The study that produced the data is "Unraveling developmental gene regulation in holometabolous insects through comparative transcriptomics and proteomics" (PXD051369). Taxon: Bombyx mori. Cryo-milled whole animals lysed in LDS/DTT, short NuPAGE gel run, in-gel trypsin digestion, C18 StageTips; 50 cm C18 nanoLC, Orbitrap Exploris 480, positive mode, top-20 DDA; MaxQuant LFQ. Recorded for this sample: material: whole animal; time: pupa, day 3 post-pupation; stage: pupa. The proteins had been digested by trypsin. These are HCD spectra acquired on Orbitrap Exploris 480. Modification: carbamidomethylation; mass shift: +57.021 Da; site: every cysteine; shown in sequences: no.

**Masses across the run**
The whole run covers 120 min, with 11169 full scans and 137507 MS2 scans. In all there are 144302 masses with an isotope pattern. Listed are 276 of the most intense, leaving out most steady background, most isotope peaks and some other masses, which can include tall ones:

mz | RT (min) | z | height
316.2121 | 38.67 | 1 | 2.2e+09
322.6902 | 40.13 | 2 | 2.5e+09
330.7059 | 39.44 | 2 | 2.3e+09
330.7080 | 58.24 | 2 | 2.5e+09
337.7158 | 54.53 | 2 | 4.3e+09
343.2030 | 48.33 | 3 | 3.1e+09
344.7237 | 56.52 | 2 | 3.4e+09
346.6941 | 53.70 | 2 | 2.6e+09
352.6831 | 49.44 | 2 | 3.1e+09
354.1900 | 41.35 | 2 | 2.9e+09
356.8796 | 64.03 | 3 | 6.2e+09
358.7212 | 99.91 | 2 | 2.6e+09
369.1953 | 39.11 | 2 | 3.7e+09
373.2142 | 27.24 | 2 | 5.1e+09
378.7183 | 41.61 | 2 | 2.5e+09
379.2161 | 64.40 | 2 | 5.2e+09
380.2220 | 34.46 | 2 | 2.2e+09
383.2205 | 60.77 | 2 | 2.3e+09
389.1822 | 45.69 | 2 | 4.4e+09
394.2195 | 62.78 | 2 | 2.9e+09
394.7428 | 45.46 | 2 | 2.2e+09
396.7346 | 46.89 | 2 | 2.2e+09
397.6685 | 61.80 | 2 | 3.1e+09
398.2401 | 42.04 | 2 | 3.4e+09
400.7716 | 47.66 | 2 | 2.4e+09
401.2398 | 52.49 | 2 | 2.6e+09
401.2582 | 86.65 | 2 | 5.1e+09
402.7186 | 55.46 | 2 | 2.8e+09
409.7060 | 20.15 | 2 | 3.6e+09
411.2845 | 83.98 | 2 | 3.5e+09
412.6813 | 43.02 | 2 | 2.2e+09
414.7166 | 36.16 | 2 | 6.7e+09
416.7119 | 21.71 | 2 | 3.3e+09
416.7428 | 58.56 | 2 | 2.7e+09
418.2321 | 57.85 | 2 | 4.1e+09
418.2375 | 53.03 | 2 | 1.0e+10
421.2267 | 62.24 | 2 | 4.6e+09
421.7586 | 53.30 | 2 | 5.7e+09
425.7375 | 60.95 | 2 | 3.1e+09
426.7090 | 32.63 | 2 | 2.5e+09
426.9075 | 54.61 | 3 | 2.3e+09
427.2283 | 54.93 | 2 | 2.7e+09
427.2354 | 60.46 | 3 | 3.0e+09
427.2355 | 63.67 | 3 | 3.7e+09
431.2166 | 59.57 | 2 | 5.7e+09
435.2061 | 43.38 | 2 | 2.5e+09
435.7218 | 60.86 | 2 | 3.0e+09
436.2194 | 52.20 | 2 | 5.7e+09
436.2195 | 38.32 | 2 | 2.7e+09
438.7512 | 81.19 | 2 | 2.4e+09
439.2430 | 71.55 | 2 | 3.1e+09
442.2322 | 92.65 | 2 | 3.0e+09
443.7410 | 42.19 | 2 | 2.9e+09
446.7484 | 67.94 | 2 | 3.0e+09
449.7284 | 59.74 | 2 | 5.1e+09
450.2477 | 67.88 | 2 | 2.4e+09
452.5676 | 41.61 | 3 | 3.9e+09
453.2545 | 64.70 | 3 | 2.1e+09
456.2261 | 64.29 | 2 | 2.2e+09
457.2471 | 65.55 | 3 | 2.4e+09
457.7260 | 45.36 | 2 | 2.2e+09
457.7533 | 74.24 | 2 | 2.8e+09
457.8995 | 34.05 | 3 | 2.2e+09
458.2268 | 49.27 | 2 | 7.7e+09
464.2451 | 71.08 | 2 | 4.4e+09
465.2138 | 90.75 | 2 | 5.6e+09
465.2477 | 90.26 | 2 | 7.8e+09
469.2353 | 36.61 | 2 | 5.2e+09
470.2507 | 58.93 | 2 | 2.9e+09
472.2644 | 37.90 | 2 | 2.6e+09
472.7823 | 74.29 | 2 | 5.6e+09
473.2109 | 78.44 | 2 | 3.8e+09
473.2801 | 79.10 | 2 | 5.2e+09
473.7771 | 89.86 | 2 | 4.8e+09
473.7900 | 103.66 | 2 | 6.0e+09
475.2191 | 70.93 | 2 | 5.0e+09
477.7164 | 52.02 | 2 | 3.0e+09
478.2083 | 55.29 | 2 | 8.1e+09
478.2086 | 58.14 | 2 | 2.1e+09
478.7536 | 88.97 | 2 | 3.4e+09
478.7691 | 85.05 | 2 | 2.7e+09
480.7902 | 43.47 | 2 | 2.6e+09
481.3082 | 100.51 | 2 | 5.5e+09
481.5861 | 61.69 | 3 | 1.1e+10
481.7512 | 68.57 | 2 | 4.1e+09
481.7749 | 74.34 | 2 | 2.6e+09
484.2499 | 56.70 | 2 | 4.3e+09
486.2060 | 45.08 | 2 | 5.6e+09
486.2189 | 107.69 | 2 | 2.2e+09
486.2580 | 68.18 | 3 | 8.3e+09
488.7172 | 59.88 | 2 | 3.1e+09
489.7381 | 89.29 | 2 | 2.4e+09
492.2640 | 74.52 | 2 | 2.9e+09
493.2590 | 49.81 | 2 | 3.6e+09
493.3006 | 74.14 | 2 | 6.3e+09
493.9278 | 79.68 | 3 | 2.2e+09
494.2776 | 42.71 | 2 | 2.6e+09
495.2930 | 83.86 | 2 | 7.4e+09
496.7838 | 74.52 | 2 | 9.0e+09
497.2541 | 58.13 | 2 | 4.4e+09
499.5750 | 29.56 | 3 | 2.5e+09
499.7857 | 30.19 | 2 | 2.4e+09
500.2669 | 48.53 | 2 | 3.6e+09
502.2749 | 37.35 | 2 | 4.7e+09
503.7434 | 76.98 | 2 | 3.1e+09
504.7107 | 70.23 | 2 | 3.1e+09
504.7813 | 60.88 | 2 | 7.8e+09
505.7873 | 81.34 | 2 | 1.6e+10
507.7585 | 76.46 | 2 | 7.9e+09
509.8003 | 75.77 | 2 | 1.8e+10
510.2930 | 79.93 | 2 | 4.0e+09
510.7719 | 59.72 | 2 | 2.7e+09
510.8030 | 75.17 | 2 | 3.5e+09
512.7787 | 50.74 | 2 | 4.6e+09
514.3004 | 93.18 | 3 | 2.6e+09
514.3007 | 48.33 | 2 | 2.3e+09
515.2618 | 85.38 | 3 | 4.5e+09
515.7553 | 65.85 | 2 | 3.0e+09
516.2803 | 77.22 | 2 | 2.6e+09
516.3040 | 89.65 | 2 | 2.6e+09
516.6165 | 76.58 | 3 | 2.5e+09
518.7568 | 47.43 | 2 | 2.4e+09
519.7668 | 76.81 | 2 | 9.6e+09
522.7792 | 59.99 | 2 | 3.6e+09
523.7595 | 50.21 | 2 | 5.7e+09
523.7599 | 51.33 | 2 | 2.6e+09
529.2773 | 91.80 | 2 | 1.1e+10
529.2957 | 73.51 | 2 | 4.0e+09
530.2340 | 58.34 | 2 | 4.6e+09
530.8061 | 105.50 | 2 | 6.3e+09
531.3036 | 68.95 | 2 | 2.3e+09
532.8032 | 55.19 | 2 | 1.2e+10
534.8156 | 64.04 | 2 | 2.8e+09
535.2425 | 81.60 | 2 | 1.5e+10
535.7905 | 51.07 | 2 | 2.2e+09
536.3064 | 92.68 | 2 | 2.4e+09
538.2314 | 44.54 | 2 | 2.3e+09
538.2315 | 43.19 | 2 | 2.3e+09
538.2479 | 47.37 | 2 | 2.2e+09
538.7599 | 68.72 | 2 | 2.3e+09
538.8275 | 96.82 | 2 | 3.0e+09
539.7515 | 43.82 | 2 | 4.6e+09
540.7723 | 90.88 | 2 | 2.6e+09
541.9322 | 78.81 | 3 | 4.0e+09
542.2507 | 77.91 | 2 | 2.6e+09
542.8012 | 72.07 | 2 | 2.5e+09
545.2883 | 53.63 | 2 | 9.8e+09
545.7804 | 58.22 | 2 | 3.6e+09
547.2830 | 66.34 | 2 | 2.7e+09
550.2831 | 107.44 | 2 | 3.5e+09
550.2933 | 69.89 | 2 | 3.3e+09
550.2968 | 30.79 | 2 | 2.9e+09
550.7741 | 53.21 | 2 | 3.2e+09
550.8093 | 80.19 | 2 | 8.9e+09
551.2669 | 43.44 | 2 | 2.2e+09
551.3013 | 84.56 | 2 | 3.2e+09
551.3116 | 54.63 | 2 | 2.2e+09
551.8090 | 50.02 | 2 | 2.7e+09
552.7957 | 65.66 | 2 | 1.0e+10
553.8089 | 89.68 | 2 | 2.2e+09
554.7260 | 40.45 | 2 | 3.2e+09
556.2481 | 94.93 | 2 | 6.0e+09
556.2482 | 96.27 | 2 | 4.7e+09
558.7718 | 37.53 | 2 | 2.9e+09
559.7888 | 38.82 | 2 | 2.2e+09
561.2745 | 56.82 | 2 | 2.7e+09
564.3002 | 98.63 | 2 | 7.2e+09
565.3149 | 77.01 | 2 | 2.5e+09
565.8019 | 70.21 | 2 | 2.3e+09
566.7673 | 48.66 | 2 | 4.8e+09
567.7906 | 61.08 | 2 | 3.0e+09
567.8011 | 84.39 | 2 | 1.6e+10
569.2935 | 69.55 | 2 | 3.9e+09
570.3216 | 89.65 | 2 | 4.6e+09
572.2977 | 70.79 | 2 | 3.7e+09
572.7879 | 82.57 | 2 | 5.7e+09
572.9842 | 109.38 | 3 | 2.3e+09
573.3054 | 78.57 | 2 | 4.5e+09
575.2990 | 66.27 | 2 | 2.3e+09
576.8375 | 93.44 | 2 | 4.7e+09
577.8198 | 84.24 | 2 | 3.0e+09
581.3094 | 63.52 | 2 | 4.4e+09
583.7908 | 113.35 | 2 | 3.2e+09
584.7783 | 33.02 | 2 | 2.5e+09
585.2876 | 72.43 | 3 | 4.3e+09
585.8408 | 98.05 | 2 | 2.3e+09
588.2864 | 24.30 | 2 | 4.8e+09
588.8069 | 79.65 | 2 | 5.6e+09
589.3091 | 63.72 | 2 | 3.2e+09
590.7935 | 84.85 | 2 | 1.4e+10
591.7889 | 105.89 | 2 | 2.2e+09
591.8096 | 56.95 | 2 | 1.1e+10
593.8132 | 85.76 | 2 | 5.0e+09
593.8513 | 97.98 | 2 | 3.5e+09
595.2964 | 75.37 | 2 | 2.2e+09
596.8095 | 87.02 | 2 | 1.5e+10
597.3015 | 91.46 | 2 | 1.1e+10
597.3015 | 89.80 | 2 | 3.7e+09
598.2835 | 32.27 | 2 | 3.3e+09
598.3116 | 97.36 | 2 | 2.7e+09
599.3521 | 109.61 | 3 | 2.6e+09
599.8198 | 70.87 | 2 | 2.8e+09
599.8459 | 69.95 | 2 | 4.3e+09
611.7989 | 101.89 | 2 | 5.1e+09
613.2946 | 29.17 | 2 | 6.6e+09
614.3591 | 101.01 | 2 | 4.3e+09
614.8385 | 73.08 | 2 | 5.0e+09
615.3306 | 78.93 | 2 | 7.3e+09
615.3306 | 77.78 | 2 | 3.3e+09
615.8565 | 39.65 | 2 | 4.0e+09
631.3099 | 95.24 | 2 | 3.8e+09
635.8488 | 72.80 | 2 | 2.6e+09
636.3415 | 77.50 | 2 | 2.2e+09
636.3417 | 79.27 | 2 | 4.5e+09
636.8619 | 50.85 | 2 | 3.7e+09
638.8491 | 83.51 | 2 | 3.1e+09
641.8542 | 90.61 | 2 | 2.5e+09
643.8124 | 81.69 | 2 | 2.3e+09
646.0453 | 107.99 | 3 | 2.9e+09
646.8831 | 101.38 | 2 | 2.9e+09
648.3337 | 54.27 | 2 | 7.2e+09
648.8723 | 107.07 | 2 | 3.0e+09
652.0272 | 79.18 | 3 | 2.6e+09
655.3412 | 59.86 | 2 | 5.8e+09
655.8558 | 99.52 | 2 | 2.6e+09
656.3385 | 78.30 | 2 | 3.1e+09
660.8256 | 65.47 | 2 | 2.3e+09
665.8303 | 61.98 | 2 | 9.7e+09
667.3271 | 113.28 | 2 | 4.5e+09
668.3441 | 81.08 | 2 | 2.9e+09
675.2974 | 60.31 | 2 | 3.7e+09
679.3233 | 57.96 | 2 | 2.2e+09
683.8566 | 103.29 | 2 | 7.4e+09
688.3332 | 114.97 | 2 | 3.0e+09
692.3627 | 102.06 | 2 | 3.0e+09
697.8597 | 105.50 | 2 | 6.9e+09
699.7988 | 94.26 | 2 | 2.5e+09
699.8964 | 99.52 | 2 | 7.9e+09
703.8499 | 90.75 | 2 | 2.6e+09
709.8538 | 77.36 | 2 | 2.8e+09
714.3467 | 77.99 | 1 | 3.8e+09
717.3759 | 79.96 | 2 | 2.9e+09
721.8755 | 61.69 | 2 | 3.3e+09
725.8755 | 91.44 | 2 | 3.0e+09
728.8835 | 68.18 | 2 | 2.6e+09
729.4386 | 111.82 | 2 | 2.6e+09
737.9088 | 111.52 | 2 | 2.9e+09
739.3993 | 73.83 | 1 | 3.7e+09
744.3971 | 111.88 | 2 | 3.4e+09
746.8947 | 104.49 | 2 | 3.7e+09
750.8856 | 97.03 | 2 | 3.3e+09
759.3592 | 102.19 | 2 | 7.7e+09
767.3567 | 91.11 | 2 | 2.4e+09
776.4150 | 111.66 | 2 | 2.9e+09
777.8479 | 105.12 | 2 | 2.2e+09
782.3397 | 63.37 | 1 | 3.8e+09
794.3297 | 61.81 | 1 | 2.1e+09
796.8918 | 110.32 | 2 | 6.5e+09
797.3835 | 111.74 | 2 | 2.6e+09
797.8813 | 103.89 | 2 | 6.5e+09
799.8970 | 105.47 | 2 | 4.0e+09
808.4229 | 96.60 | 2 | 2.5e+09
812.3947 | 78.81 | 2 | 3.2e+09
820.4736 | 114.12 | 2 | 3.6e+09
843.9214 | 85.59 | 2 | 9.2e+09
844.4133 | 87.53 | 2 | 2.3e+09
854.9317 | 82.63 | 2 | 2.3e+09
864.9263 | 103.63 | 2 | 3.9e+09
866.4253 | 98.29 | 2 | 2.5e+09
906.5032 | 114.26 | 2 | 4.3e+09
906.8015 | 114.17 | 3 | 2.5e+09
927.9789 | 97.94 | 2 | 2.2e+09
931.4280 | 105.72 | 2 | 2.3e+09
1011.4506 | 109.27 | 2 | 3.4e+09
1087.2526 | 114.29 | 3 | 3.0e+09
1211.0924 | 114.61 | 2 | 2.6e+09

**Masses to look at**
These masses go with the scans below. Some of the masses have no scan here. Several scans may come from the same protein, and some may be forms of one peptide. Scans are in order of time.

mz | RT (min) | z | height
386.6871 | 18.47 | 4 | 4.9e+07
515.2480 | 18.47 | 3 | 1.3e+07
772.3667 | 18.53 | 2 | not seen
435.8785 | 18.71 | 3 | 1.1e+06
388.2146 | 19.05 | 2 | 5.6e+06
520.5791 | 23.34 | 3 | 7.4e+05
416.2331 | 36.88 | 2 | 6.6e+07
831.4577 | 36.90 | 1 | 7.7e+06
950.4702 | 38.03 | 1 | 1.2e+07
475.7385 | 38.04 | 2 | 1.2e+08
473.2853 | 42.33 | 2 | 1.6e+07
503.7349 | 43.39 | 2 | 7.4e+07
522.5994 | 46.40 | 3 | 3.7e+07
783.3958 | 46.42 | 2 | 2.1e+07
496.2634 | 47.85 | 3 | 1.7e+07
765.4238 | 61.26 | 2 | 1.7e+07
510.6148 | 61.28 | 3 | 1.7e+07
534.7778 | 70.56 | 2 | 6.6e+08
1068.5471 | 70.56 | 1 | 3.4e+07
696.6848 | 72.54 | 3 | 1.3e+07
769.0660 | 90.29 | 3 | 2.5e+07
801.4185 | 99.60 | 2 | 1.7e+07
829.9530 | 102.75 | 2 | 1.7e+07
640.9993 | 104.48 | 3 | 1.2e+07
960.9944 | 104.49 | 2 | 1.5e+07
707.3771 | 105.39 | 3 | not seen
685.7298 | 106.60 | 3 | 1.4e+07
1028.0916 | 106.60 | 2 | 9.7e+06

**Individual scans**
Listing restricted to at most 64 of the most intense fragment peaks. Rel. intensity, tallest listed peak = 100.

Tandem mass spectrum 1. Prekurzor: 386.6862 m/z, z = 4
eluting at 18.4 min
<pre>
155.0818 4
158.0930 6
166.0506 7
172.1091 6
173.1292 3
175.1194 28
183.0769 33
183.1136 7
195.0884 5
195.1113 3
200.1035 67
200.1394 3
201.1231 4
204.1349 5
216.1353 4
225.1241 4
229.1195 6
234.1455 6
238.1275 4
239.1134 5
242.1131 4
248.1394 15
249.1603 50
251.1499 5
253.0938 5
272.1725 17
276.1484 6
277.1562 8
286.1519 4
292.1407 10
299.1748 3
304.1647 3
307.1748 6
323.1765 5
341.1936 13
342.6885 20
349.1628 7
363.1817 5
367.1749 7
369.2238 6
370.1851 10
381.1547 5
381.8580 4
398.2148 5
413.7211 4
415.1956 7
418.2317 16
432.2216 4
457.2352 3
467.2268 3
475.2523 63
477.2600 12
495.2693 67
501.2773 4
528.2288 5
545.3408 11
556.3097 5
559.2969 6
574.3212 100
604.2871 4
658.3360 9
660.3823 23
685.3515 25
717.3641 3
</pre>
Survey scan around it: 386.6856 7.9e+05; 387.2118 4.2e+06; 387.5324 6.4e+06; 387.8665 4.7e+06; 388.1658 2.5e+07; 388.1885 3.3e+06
Proposed sequence: HTVEHLHEEQER - 90%
Peak identities: 175.12 y1 | 415.20 y3-NH3 | 158.09 y1-NH3 | 239.11 b2 | 432.22 y3 | 286.15 y2-H2O | 604.29 b5 | 717.36 b6 | 304.16 y2 | 467.23 b4

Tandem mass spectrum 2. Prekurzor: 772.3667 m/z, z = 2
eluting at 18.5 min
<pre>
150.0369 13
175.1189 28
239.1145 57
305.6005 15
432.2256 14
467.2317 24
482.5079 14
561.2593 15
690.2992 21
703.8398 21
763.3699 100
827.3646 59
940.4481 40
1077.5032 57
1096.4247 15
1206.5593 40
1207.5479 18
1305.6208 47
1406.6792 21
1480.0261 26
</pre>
Same neutral mass as scan 1, in a different charge state and at about the same time. Recurring here: that scan's b2, b4, y1 and y3.
Proposed sequence: HTVEHLHEEQER - 99%
Peak identities: 763.37 p-H2O++ | 827.36 y6 | 1077.50 y8 | 239.11 b2 | 1305.62 y10 | 940.45 y7 | 1206.56 y9 | 175.12 y1 | 467.23 b4 | 703.84 y11++ | 1406.68 y11 | 690.30 y5 | 561.26 y4 | 432.23 y3

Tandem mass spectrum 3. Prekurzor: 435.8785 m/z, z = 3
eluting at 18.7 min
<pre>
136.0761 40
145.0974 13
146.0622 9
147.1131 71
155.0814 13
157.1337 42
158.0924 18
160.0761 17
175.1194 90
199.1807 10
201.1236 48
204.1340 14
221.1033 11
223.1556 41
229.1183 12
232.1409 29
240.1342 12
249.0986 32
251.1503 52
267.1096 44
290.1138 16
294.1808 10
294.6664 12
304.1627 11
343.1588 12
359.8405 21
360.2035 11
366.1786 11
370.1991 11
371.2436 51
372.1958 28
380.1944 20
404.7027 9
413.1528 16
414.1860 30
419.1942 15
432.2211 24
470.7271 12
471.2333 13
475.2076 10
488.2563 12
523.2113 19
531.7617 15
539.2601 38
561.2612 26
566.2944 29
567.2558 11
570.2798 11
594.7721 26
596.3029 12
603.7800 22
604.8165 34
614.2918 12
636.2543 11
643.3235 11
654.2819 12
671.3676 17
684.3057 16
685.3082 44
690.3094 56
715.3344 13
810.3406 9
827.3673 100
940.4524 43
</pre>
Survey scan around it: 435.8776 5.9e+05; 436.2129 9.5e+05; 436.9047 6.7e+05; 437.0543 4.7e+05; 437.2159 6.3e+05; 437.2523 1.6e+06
Against scan 1, the neutral mass is about 238.10 Da lighter. Shared peaks include that scan's y1, y2 and y3. Shifted by that mass: that scan's b4 to 229.12 (b2 here), b5 to 366.18 (b3 here).
Proposed sequence: VEHLHEEQER - 99%
Peak identities: 827.37 y6 | 175.12 y1 | 690.31 y5 | 201.12 a2 | 940.45 y7 | 539.26 y8++ | 414.19 y6++ | 561.26 y4 | 594.77 y9-H2O++ | 432.22 y3 | 603.78 y9++ | 359.84 y8+++ | 380.19 internal EHL | 158.09 y1-NH3 | 471.23 y7++ M+1 | 229.12 b2 | 240.13 b4++ | 470.73 y7++ | 366.18 b3 | 304.16 y2 | 810.34 y6-NH3

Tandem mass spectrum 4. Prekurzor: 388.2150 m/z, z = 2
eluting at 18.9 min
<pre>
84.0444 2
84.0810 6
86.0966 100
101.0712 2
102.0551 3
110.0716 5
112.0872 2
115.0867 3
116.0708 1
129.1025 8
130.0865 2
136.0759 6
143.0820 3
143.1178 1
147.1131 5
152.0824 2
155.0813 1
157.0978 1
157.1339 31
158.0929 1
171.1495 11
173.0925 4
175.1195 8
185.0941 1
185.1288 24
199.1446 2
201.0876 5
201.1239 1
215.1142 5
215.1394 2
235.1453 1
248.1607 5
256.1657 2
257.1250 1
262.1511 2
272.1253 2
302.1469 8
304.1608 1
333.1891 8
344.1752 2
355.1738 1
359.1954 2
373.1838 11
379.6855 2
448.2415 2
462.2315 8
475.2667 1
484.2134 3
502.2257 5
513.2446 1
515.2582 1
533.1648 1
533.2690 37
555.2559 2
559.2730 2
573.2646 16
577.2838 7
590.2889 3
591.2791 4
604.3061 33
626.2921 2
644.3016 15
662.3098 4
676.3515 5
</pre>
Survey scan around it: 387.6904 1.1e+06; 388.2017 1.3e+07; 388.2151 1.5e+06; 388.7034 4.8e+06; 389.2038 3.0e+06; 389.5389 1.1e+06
Proposed sequence: VVEAETK - 90%
Peak identities: 171.15 a2 | 129.10 y1-H2O | 577.28 y5 | 84.08 imm. K-NH3 | 147.11 y1 | 248.16 y2 | 676.35 y6 | 102.06 imm. E | 130.09 y1-NH3 | 559.27 y5-H2O | 199.14 b2 | 359.20 y3-H2O | 448.24 y4 | 84.04 imm. E-H2O

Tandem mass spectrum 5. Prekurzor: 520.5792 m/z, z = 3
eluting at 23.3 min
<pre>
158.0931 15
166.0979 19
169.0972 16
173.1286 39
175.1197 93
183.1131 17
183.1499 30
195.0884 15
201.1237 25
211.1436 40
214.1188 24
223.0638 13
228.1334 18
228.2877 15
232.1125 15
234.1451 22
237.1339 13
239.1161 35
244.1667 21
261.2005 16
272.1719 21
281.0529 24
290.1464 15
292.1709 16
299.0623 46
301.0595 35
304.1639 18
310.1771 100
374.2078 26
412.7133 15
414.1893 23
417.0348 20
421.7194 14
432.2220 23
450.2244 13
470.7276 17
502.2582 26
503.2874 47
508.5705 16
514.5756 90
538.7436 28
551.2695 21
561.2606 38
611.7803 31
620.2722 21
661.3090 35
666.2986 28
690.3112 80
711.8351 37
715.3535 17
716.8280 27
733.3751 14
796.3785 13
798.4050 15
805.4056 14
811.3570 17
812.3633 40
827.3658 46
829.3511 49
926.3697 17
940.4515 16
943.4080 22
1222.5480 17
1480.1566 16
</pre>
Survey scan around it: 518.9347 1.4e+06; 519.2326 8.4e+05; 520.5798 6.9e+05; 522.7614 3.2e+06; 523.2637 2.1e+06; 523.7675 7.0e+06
Against scan 2, this peptide measures about 16.00 Da heavier. Recurring here: scan 2's b2, y1, y3, y4, y5, y6 and y7. Moved by the same mass, divided by the ion's charge: scan 2's y9 to 1222.55, y11++ to 711.84.
Proposed sequence: HTVEH(ox)LHEEQER - 75%
Peak identities: 175.12 y1 | 514.58 p-H2O+++ | 690.31 y5 | 827.37 y6 | 561.26 y4 | 711.84 y11++ | 661.31 y10++ | 239.12 b2 | 611.78 y9++ | 538.74 y8-NH3++ | 432.22 y3 | 414.19 y6++ | 620.27 b5 | 304.16 y2 | 715.35 b6-H2O | 1222.55 y9 | 470.73 y7++ | 940.45 y7 | 158.09 y1-NH3 | 733.38 b6

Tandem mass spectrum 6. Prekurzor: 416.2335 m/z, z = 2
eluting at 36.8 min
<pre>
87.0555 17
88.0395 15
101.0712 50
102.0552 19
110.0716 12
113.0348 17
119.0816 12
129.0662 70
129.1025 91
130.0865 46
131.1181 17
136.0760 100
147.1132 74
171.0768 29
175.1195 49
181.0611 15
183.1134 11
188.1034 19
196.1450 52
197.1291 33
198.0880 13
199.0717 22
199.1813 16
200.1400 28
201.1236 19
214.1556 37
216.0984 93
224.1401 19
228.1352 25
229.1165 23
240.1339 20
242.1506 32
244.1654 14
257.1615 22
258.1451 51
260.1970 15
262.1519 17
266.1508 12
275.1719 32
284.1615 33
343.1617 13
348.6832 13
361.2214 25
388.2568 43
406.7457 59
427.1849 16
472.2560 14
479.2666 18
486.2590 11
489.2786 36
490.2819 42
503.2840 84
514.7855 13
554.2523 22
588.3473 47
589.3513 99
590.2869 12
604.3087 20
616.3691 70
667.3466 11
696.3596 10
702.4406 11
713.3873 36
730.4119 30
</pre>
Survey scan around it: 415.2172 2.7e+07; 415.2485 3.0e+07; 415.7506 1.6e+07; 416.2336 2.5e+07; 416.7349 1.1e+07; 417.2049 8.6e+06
Proposed sequence: TNIDLQK - 99%
Peak identities: 216.10 b2 | 129.10 y1-H2O | 503.28 y4 | 147.11 y1 | 616.37 y5 | 258.15 y2-NH3 | 101.07 imm. Q | 130.09 y1-NH3 | 388.26 y3 | 713.39 y6-NH3 | 275.17 y2 | 730.41 y6 | 257.16 y2-H2O | 199.07 b2-NH3 | 188.10 a2 | 87.06 imm. N | 427.18 b4-NH3 | 88.04 imm. D | 198.09 b2-H2O | 343.16 internal NID | 667.35 b6-H2O | 486.26 y4-NH3

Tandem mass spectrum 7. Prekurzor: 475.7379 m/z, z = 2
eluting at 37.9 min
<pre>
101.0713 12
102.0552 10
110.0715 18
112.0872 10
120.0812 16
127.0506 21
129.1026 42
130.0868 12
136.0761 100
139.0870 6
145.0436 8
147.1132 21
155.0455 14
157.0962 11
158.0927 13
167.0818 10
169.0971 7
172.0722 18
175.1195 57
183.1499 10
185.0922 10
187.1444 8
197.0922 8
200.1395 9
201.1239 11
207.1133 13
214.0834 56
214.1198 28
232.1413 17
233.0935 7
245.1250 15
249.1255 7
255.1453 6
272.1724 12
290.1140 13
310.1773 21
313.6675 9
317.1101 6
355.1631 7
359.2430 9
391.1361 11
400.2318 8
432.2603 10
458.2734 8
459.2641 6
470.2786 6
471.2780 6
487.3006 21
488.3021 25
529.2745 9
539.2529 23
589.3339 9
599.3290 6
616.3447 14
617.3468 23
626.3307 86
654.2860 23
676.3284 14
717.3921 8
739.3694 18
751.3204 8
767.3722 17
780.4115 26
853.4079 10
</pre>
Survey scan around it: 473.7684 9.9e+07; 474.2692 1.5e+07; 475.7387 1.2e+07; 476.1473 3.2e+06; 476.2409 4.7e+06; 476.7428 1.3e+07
Proposed sequence: GNYEQALR - 99%
Peak identities: 136.08 imm. Y | 175.12 y1 | 487.30 y4 | 172.07 b2 | 155.05 b2-NH3 | 616.34 y5 | 158.09 y1-NH3 | 101.07 imm. Q | 102.06 imm. E | 112.09 imm. R-NH3 | 359.24 y3 | 470.28 y4-NH3

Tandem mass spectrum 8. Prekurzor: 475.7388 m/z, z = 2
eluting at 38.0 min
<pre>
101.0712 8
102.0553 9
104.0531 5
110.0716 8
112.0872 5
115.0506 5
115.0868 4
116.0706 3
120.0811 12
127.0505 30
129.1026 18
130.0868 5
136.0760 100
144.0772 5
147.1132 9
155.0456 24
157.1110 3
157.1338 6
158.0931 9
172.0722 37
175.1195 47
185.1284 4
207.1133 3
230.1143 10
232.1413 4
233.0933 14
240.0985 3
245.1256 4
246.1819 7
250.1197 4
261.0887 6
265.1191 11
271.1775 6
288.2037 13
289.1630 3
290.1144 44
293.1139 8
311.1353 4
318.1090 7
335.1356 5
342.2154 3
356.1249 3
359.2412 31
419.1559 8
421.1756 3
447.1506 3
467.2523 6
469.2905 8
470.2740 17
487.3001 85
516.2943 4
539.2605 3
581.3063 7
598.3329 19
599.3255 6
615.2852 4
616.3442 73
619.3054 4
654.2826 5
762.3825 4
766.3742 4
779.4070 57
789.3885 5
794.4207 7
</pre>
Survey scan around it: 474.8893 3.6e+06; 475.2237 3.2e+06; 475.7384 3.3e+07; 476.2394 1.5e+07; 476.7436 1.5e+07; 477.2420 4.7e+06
The same precursor as scan 7 and at about the same time. Shared peaks include that scan's b2, y1, y3, y4 and y5.
Proposed sequence: GNYEQALR - 99%
Peak identities: 136.08 imm. Y | 487.30 y4 | 616.34 y5 | 779.41 y6 | 175.12 y1 | 172.07 b2 | 359.24 y3 | 155.05 b2-NH3 | 598.33 y5-H2O | 470.27 y4-NH3 | 288.20 y2 | 265.12 internal YE-CO | 102.06 imm. E | 158.09 y1-NH3 | 469.29 y4-H2O | 293.11 internal YE | 101.07 imm. Q | 318.11 b3-NH3 | 271.18 y2-NH3 | 157.13 internal AL-CO | 335.14 b3 | 112.09 imm. R-NH3 | 144.08 a2 | 185.13 internal AL | 762.38 y6-NH3 | 342.22 y3-NH3 | 447.15 b4-NH3 | 421.18 internal YEQ

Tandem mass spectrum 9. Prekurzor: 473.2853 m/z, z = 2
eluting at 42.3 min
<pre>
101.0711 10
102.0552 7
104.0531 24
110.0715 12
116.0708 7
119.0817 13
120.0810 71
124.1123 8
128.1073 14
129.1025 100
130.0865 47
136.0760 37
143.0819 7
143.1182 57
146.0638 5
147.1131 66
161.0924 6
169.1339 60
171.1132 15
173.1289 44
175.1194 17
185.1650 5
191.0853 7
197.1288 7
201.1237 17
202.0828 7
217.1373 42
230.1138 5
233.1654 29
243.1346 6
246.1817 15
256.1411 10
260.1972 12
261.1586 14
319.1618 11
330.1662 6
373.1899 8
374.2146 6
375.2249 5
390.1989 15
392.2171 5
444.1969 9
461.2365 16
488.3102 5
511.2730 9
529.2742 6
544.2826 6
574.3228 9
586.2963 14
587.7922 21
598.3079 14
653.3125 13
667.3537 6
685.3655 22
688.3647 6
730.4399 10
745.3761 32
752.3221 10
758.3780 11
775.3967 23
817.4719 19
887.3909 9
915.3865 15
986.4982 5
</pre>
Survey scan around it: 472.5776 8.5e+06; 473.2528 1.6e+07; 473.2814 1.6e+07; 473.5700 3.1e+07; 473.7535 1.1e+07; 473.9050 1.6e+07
Proposed sequence: KSLEIEVK - 90%
Peak identities: 129.10 y1-H2O | 147.11 y1 | 130.09 y1-NH3 | 817.47 y7 | 246.18 y2 | 730.44 y6 | 102.06 imm. E | 488.31 y4 | 375.22 y3

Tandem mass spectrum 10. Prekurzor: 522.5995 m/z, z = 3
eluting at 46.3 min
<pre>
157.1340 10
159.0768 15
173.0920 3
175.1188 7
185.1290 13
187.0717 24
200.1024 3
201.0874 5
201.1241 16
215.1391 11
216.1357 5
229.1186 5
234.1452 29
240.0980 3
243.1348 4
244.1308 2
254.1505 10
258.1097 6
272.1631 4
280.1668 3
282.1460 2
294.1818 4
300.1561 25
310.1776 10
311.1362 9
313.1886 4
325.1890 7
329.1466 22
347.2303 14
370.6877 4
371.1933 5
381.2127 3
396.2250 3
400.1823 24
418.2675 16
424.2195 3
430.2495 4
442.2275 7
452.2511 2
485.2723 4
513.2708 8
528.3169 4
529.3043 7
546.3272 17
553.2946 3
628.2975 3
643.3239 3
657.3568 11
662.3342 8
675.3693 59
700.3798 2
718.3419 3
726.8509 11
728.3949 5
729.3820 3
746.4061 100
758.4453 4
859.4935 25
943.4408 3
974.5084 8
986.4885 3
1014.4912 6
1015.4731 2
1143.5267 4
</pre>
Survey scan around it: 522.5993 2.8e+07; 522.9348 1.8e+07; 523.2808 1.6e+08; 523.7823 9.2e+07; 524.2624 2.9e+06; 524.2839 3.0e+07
Proposed sequence: LENEREELTAAYK - 90%
Peak identities: 215.14 a2 | 726.85 y12++ | 310.18 y2 | 662.33 y11++ | 243.13 b2 | 718.34 y12-NH3++ | 381.21 y3 | 553.29 y5 | 452.25 y4
Probably mixed in: ADLAEQAISK, 2+, precursor 523.28. Ions: 187.07 b2 | 234.15 y2 | 300.16 b3 | 347.23 y3 | 371.19 b4 | 418.27 y4 | 546.33 y5 | 628.30 b6 | 675.37 y6 | 746.41 y7 | 859.49 y8

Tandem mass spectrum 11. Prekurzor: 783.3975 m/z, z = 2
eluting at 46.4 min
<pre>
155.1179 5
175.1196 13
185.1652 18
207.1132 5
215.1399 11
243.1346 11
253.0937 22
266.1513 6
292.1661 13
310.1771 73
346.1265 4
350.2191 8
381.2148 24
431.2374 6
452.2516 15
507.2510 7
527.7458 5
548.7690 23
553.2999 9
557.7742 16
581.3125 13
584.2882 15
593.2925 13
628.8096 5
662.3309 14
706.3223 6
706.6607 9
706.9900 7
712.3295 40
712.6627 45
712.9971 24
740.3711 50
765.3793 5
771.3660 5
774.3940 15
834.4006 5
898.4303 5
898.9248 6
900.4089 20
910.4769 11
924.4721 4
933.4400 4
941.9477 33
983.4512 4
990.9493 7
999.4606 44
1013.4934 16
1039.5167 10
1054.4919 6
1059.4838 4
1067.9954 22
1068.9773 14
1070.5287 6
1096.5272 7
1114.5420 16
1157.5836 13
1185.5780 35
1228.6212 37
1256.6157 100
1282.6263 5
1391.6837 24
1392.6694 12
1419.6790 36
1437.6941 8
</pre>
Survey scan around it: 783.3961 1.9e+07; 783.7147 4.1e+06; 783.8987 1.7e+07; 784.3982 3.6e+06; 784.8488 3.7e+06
The same neutral mass as scan 10, in a different charge state and at about the same time. The peaks in common include that scan's b2, y2, y3, y4, y5 and y11++.
Proposed sequence: LENEREELTAAYK - 99%
Peak identities: 1256.62 b11 | 310.18 y2 | 1228.62 a11 | 1419.68 b12 | 1185.58 b10 | 381.21 y3 | 1391.68 a12 | 548.77 b9-H2O++ | 900.41 b7 | 1114.54 b9 | 557.77 b9++ | 1013.49 b8 | 584.29 b10-H2O++ | 774.39 p-H2O++ | 452.25 y4 | 662.33 y11++ | 1157.58 a10 | 292.17 y2-H2O | 593.29 b10++ | 243.13 b2 | 215.14 a2 | 553.30 y5 | 1096.53 b9-H2O | 507.25 b8++ | 628.81 b11++ | 771.37 b6 | 924.47 y8

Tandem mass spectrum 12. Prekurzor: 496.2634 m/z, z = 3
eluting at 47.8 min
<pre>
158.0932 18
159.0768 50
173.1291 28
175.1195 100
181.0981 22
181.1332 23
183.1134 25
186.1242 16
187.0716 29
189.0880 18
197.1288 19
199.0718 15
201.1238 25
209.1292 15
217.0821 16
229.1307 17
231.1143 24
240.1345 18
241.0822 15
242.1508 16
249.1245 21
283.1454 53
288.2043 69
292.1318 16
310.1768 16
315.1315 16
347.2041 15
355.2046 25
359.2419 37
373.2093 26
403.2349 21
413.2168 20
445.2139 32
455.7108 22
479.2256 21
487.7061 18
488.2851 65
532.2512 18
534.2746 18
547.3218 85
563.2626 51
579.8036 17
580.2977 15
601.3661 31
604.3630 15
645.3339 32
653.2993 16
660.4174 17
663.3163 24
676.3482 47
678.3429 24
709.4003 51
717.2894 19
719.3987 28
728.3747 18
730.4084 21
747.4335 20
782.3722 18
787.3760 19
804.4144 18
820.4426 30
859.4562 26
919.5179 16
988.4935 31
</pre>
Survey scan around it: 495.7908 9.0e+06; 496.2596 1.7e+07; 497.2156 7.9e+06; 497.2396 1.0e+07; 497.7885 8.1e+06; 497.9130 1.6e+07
Proposed sequence: LQEKEEEIEAIR - 99%
Peak identities: 175.12 y1 | 288.20 y2 | 488.29 y4 | 359.24 y3 | 601.37 y5 | 988.49 y8 | 859.46 y7 | 678.34 y11-H2O++ | 730.41 y6 | 158.09 y1-NH3 | 242.15 b2

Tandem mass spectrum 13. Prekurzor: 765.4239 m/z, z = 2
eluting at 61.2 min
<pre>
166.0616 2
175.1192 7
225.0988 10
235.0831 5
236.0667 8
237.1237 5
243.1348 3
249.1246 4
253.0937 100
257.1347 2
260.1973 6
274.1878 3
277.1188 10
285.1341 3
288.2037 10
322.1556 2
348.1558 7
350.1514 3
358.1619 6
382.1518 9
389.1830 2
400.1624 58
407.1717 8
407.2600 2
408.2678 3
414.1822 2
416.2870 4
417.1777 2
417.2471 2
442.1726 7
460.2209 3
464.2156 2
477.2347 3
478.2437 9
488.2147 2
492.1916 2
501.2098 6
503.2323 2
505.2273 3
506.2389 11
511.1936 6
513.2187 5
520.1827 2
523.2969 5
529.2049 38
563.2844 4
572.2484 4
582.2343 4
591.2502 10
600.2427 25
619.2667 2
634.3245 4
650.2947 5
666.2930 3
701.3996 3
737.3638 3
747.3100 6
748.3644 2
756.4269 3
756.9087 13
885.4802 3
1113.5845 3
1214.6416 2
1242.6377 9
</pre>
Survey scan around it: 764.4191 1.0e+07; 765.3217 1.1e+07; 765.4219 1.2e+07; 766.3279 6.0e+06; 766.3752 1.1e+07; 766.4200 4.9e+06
Proposed sequence: RIQSLTGEVEEIR - 90%
Peak identities: 756.91 p-NH3++ | 288.20 y2 | 1242.64 b11 | 175.12 y1 | 1113.58 b10 | 885.48 b8 | 756.43 b7 | 1214.64 a11 | 417.25 y3

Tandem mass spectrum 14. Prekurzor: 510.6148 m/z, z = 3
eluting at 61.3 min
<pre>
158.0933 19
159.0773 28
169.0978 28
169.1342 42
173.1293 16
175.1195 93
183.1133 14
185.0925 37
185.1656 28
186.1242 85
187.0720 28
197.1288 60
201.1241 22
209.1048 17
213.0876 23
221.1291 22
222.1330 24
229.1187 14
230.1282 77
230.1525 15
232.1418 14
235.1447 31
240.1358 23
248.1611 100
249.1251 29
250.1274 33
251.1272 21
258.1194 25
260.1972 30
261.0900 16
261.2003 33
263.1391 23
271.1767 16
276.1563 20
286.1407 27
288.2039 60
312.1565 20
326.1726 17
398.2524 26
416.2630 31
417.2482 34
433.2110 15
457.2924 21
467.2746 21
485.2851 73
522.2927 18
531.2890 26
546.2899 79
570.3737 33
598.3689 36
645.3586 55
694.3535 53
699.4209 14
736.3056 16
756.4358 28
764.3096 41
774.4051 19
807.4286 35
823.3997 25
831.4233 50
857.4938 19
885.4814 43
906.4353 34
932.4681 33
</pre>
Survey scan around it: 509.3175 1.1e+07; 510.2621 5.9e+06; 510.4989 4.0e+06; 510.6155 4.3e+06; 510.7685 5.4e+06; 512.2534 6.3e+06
The same neutral mass as scan 13, at another charge and at about the same time. The peaks in common include that scan's b7, b8, y1, y2 and y3.
Proposed sequence: RIQSLTGEVEEIR - 99%
Peak identities: 175.12 y1 | 546.29 y4 | 485.29 b4 | 288.20 y2 | 645.36 y5 | 831.42 y7 | 885.48 b8 | 598.37 b5 | 417.25 y3 | 932.47 y8 | 570.37 a5 | 756.44 b7 | 286.14 internal GEV | 398.25 b3 | 457.29 a4 | 467.27 b4-H2O | 158.09 y1-NH3 | 774.41 y6 | 271.18 y2-NH3 | 699.42 b6

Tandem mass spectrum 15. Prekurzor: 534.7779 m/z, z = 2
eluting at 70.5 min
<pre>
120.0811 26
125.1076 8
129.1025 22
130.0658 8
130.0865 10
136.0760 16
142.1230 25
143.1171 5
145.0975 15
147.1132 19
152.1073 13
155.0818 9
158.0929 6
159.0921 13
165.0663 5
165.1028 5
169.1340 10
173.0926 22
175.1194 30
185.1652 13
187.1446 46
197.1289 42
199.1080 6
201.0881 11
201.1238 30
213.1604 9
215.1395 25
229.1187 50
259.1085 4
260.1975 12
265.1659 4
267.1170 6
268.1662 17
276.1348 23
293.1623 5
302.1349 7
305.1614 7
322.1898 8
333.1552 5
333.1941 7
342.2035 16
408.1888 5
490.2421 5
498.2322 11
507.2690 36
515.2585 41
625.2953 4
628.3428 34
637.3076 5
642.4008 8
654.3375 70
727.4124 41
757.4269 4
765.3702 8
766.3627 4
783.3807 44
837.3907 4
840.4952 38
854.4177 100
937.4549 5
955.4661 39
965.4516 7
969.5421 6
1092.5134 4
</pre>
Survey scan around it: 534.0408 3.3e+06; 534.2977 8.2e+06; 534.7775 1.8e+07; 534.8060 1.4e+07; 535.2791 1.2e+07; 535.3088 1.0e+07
Proposed sequence: LTAEFGQFR - 99%
Peak identities: 854.42 y7 | 654.34 y5 | 187.14 a2 | 783.38 y6 | 197.13 b2-H2O | 955.47 y8 | 507.27 y4 | 175.12 y1 | 120.08 imm. F | 215.14 b2 | 276.13 internal QF | 173.09 internal TA | 268.17 b3-H2O | 145.10 internal TA-CO | 201.09 internal AE | 155.08 internal TA-H2O | 322.19 y2 | 765.37 y6-H2O | 305.16 y2-NH3 | 302.13 internal TAE | 158.09 y1-NH3 | 637.31 y5-NH3 | 333.16 internal FGQ | 490.24 y4-NH3 | 937.45 y8-H2O | 837.39 y7-NH3
Probably mixed in: VEIVLPNER, 2+, precursor 534.81. Ions: 229.12 b2 | 342.20 b3 | 515.26 y4 | 628.34 y5 | 727.41 y6 | 840.50 y7 | 969.54 y8

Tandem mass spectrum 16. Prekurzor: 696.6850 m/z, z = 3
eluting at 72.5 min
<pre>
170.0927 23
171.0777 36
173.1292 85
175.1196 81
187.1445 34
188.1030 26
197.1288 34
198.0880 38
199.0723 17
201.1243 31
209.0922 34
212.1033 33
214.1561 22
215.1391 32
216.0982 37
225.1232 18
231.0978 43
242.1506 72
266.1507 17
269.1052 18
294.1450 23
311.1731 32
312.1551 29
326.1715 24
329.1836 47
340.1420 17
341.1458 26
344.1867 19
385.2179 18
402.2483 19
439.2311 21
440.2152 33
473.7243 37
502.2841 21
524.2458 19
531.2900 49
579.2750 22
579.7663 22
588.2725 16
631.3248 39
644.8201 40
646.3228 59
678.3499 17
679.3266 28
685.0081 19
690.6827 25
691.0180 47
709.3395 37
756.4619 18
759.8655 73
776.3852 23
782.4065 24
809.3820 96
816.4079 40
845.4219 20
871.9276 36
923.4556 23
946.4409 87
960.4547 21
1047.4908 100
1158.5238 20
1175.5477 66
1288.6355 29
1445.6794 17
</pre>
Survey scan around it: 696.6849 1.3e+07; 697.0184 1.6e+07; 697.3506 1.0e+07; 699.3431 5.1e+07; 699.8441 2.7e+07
Proposed sequence: QSLQLTEIQTHYDEVQR - 99%
Peak identities: 1047.49 y8 | 809.38 y6 | 946.44 y7 | 173.13 internal SL-CO | 175.12 y1 | 759.87 y12++ | 242.15 internal LQ | 1175.55 y9 | 646.32 y5 | 531.29 y4 | 329.18 b3 | 691.02 p-H2O+++ M+1 | 231.10 internal TE | 644.82 y10++ | 816.41 y13++ | 198.09 b2-H2O | 709.34 y11++ | 473.72 y7++ | 216.10 b2 | 871.93 y14-NH3++ | 197.13 internal LT-H2O | 187.14 internal LT-CO | 440.22 b4-NH3 | 311.17 b3-H2O | 215.14 internal LT | 201.12 internal SL | 312.16 b3-NH3 | 1288.64 y10 | 188.10 a2 | 690.68 p-H2O+++ | 782.41 b7-H2O | 214.16 internal LQ-CO | 579.77 y9-NH3++ | 579.28 y9-H2O++ | 439.23 b4-H2O | 1158.52 y9-NH3 | 402.25 y3 | 524.25 y8++ | 385.22 y3-NH3 | 199.07 b2-NH3 | 266.15 y4++ | 588.27 y9++

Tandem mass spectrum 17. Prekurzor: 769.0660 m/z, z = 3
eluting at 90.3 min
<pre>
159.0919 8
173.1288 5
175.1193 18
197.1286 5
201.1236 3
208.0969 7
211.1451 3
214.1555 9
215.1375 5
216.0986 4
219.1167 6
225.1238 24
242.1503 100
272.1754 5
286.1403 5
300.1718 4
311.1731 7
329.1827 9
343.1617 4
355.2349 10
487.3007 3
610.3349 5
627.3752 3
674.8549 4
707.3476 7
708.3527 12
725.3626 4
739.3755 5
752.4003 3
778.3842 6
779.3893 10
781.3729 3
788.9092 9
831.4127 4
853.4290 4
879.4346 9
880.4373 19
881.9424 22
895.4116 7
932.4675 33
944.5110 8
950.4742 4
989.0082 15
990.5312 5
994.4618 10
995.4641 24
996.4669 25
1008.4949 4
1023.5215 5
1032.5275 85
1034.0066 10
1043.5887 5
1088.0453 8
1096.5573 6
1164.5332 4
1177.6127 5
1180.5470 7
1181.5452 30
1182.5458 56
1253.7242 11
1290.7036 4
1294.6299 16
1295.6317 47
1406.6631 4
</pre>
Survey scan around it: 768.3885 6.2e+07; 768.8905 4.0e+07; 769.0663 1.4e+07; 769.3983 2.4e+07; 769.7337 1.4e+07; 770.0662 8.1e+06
Proposed sequence: IQSLTGEVEEIRGNYEQALR - 99%
Peak identities: 242.15 b2 | 1032.53 y18++ | 932.47 y16++ | 225.12 b2-NH3 | 881.94 y15++ | 175.12 y1 | 989.01 y17++ | 214.16 a2 | 788.91 y13++ | 329.18 b3 | 1088.05 y19-NH3++ | 311.17 b3-H2O | 1096.56 y19++ | 610.33 y10++ | 197.13 internal LT-H2O | 1023.52 y18-H2O++ | 215.14 internal LT | 739.38 y12++ | 173.13 internal SL-CO | 286.14 internal GEV | 950.47 y8 | 674.85 y11++ | 853.43 y14++ | 216.10 internal QS | 487.30 y4 | 201.12 internal SL

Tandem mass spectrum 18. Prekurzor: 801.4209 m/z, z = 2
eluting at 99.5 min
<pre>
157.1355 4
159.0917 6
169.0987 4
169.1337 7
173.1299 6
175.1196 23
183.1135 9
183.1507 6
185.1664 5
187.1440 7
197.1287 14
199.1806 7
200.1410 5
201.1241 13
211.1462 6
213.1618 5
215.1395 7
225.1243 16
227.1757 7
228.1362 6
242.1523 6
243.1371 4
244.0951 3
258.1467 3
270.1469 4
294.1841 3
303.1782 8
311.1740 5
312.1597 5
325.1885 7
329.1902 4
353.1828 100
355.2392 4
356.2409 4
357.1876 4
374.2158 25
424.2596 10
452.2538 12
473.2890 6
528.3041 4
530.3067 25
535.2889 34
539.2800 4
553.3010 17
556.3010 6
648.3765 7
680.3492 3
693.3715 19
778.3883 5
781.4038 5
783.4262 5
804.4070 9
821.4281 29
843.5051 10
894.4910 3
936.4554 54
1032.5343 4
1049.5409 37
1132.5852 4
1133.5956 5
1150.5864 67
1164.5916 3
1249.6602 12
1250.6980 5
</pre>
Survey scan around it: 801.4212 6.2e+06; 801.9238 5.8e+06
Proposed sequence: (pyro)-QLQVTLDQYGVAQR - 99%
Peak identities: 353.18 b3 | 1150.59 y10 | 936.46 y8 | 1049.54 y9 | 535.29 b5-H2O | 821.43 y7 | 530.31 y5 | 374.22 y3 | 175.12 y1 | 693.37 y6 | 553.30 b5 | 225.12 b2 | 197.13 a2 | 201.12 internal VT | 452.25 b4 | 1249.66 y11 | 424.26 a4 | 804.41 y7-NH3 | 183.11 internal VT-H2O | 303.18 y2 | 325.19 a3 | 187.14 internal TL-CO | 215.14 internal TL | 648.38 b6-H2O | 242.15 internal LQ | 173.13 internal VT-CO | 228.14 internal QV | 473.29 y4 | 200.14 internal QV-CO | 1133.60 y10-H2O M+1 | 357.19 y3-NH3 | 1132.59 y10-H2O | 244.10 internal DQ

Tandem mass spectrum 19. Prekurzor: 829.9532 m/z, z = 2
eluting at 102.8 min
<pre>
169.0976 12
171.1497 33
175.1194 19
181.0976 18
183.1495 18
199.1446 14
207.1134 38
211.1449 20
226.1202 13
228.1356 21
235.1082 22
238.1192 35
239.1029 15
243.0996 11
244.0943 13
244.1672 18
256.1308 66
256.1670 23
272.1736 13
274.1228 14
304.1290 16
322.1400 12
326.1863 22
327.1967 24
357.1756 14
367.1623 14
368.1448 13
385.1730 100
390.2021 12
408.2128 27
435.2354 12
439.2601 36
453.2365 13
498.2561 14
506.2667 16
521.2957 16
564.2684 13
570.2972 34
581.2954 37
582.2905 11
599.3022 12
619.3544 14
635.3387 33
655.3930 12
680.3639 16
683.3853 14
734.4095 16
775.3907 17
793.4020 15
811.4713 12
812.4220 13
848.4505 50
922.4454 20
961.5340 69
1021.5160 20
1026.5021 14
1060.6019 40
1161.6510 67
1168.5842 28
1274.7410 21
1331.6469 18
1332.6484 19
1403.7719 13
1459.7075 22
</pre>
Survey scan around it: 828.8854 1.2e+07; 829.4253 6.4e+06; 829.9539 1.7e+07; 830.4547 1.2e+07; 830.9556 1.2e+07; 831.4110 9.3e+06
Proposed sequence: (ac)-VNELTVINVNLSSSK - 60%
Peak identities: 385.17 b3 | 961.53 y9 | 1161.65 y11 | 256.13 b2 | 848.45 y8 | 1060.60 y10 | 581.30 b5-H2O | 238.12 b2-H2O | 635.34 y6 | 408.21 y4 | 228.14 a2 | 1274.74 y12 | 734.41 y7 | 521.30 y5 | 680.36 b6-H2O | 239.10 b2-NH3 | 367.16 b3-H2O | 357.18 a3 | 498.26 b4 | 368.14 b3-NH3 | 244.09 internal NE | 1403.77 y13 | 599.30 b5 | 811.47 b7 | 390.20 y4-H2O

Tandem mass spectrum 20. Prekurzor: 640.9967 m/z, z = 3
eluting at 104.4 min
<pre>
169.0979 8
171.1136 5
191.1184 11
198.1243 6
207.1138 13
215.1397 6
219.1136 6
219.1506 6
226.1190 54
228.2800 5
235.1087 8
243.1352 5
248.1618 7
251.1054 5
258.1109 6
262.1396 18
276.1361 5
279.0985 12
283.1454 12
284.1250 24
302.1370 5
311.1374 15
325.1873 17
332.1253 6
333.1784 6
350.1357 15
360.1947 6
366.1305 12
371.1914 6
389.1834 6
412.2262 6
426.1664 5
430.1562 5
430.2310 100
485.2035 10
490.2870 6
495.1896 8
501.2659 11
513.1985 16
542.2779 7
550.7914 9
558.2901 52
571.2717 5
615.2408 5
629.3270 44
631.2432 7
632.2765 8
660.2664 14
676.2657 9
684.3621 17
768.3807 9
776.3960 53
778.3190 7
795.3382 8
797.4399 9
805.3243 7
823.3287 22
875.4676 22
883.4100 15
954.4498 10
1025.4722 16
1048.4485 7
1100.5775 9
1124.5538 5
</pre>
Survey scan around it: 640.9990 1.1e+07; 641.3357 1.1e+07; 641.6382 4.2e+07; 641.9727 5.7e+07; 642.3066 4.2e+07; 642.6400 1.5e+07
Proposed sequence: IEQELAIVAADYDEITK - 90%
Peak identities: 684.36 b6 | 1025.47 y9 | 883.41 y7 | 954.45 y8 | 768.38 y6 | 797.44 b7 | 248.16 y2 | 215.14 a2 | 371.19 b3 | 490.29 y4 | 243.14 b2 | 1124.55 y10

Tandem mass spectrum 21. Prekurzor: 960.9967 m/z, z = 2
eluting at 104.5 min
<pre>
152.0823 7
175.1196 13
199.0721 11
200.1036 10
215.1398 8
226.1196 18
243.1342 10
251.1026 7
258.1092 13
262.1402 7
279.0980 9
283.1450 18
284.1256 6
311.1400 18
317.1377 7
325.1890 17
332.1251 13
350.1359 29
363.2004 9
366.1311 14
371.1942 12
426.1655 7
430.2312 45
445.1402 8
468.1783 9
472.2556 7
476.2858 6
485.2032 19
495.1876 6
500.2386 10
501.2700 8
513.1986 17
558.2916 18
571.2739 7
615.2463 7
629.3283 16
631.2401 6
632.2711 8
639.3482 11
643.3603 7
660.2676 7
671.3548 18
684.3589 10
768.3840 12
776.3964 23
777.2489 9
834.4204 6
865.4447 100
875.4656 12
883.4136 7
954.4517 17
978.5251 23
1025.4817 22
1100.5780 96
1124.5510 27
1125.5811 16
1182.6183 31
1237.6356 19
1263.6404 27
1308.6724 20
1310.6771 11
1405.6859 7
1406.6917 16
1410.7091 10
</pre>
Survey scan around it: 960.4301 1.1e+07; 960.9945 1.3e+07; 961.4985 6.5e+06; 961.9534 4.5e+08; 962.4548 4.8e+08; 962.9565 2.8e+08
Same neutral mass as scan 20, in a different charge state and at about the same time. Recurring here: that scan's b2, b3, b6, y6, y7, y8, y9 and y10.
Proposed sequence: IEQELAIVAADYDEITK - 99%
Peak identities: 1124.55 y10 | 1025.48 y9 | 1308.67 y12 | 1237.64 y11 | 954.45 y8 | 768.38 y6 | 371.19 b3 | 243.13 b2 | 500.24 b4 | 684.36 b6 | 215.14 a2 | 883.41 y7
Probably mixed in: FSDYFYPQVFAGAPADK, 2+, precursor 961.95. Ions: 262.14 y2 | 350.14 b3 | 430.23 y4 | 501.27 y5 | 513.20 b4 | 558.29 y6 | 629.33 y7 | 660.27 b5 | 776.40 y8 | 875.47 y9 | 1100.58 y11 | 1263.64 y12 | 1410.71 y13

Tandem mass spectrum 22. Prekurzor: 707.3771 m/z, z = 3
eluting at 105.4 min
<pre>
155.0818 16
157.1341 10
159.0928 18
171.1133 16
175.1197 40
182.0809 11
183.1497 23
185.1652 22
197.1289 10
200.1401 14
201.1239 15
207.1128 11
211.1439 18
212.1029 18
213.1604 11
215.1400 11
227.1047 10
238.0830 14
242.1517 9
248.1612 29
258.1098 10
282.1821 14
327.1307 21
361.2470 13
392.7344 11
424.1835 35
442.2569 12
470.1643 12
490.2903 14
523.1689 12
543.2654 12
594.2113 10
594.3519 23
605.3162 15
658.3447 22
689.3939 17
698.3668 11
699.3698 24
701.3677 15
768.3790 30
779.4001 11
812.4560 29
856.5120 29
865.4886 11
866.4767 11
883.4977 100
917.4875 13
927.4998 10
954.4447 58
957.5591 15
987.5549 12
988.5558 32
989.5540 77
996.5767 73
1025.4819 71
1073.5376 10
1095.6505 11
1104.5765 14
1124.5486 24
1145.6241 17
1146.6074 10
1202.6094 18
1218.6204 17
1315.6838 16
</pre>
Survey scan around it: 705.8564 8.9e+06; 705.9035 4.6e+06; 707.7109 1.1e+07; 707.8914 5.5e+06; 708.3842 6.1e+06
Compared with scan 21, this peptide measures about 199.13 Da heavier. Shared peaks include that scan's y6, y8, y9 and y10. Moved by the same mass: that scan's b4 to 699.37 (b6 here), b6 to 883.50 (b8 here).
Proposed sequence: AKIEQELAIVAADYDEITK - 99%
Peak identities: 883.50 b8 | 996.58 b9 | 1025.48 y9 | 954.44 y8 | 768.38 y6 | 812.46 b7 | 248.16 y2 | 1124.55 y10 | 699.37 b6 | 185.17 internal IV-CO | 171.11 internal VA | 605.32 y5 | 701.37 p-H2O+++ | 490.29 y4 | 200.14 b2 | 361.25 y3 | 523.17 internal DYDE | 213.16 internal IV | 215.14 internal IT | 1095.65 b10 | 865.49 b8-H2O | 197.13 internal IT-H2O | 258.11 internal EQ | 242.15 internal VAA

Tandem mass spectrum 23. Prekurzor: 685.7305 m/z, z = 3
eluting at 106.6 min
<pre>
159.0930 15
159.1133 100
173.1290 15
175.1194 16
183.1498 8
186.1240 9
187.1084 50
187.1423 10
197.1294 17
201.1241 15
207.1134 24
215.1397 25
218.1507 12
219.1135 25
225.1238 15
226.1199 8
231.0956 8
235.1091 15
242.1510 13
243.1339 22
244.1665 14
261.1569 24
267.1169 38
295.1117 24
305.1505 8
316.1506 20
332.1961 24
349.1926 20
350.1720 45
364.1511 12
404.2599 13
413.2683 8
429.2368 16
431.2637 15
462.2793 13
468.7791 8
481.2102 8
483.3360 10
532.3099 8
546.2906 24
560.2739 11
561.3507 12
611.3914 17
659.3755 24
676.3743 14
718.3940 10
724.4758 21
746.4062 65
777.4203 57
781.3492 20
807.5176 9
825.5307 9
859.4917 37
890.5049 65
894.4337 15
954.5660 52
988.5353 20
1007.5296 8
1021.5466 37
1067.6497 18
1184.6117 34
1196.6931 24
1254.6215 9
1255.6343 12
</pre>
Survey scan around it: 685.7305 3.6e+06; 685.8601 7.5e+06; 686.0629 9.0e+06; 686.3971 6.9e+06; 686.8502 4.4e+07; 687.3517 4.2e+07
Proposed sequence: KLQIQITELELSLDVANK - 99%
Peak identities: 746.41 y7 | 954.57 b8 | 859.49 y8 | 546.29 y5 | 1196.69 b10 | 659.38 y6 | 261.16 y2 | 332.20 y3 | 724.48 b6 | 988.54 y9 | 316.15 internal SLD | 1067.65 b9 | 611.39 b5 | 429.24 internal LSLD | 431.26 y4 | 404.26 b7-H2O++ | 483.34 b4 | 825.53 b7 | 807.52 b7-H2O | 413.27 b7++ | 468.78 b8-H2O++

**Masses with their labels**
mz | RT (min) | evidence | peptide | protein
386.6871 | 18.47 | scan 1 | HTVEHLHEEQER | Paramyosin (B3VTP0)
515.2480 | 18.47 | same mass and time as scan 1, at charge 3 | HTVEHLHEEQER | Paramyosin (B3VTP0)
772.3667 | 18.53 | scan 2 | HTVEHLHEEQER | Paramyosin (B3VTP0)
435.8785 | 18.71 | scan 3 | VEHLHEEQER | Paramyosin (B3VTP0)
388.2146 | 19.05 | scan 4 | VVEAETK | Paramyosin (B3VTP0)
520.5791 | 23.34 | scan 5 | HTVEH(ox)LHEEQER (uncertain) | Paramyosin (B3VTP0), if the peptide is right
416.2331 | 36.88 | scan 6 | TNIDLQK | Paramyosin (B3VTP0)
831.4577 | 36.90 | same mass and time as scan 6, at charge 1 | TNIDLQK | Paramyosin (B3VTP0)
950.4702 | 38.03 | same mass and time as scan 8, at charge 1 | GNYEQALR | Paramyosin (B3VTP0)
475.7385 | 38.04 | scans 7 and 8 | GNYEQALR | Paramyosin (B3VTP0)
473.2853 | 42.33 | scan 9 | KSLEIEVK | Paramyosin (B3VTP0)
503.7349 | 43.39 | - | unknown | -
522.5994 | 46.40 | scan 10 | LENEREELTAAYK | Paramyosin (B3VTP0)
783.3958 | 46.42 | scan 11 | LENEREELTAAYK | Paramyosin (B3VTP0)
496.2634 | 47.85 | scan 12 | LQEKEEEIEAIR | Paramyosin (B3VTP0)
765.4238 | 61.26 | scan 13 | RIQSLTGEVEEIR | Paramyosin (B3VTP0)
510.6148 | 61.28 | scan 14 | RIQSLTGEVEEIR | Paramyosin (B3VTP0)
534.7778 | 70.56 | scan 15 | LTAEFGQFR | Paramyosin (B3VTP0)
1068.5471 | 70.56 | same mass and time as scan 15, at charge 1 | LTAEFGQFR | Paramyosin (B3VTP0)
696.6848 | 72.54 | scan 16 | QSLQLTEIQTHYDEVQR | Paramyosin (B3VTP0)
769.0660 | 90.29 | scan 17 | IQSLTGEVEEIRGNYEQALR | Paramyosin (B3VTP0)
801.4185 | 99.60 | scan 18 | (pyro)-QLQVTLDQYGVAQR | Paramyosin (B3VTP0)
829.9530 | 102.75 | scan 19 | (ac)-VNELTVINVNLSSSK (uncertain) | Paramyosin (B3VTP0), if the peptide is right
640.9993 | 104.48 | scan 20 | IEQELAIVAADYDEITK | Paramyosin (B3VTP0)
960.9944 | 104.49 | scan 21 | IEQELAIVAADYDEITK | Paramyosin (B3VTP0)
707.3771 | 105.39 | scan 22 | AKIEQELAIVAADYDEITK | Paramyosin (B3VTP0)
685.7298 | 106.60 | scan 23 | KLQIQITELELSLDVANK | Paramyosin (B3VTP0)
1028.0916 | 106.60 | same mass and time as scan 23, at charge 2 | KLQIQITELELSLDVANK | Paramyosin (B3VTP0)

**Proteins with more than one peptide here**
- Scans 1, 2, 3, 4, 6, 7, 8, 9, 10, 11, 12, 13, 14, 15, 16, 17, 18, 20, 21, 22 and 23: 16 peptides of Paramyosin (100174848, B3VTP0). These scans cover residues 458-470, 486-494, 501-512, 526-532, 543-567, 572-623, 654-672, 690-701 and 710-717 of its 878 residues. Scans 5 and 19 may belong here too.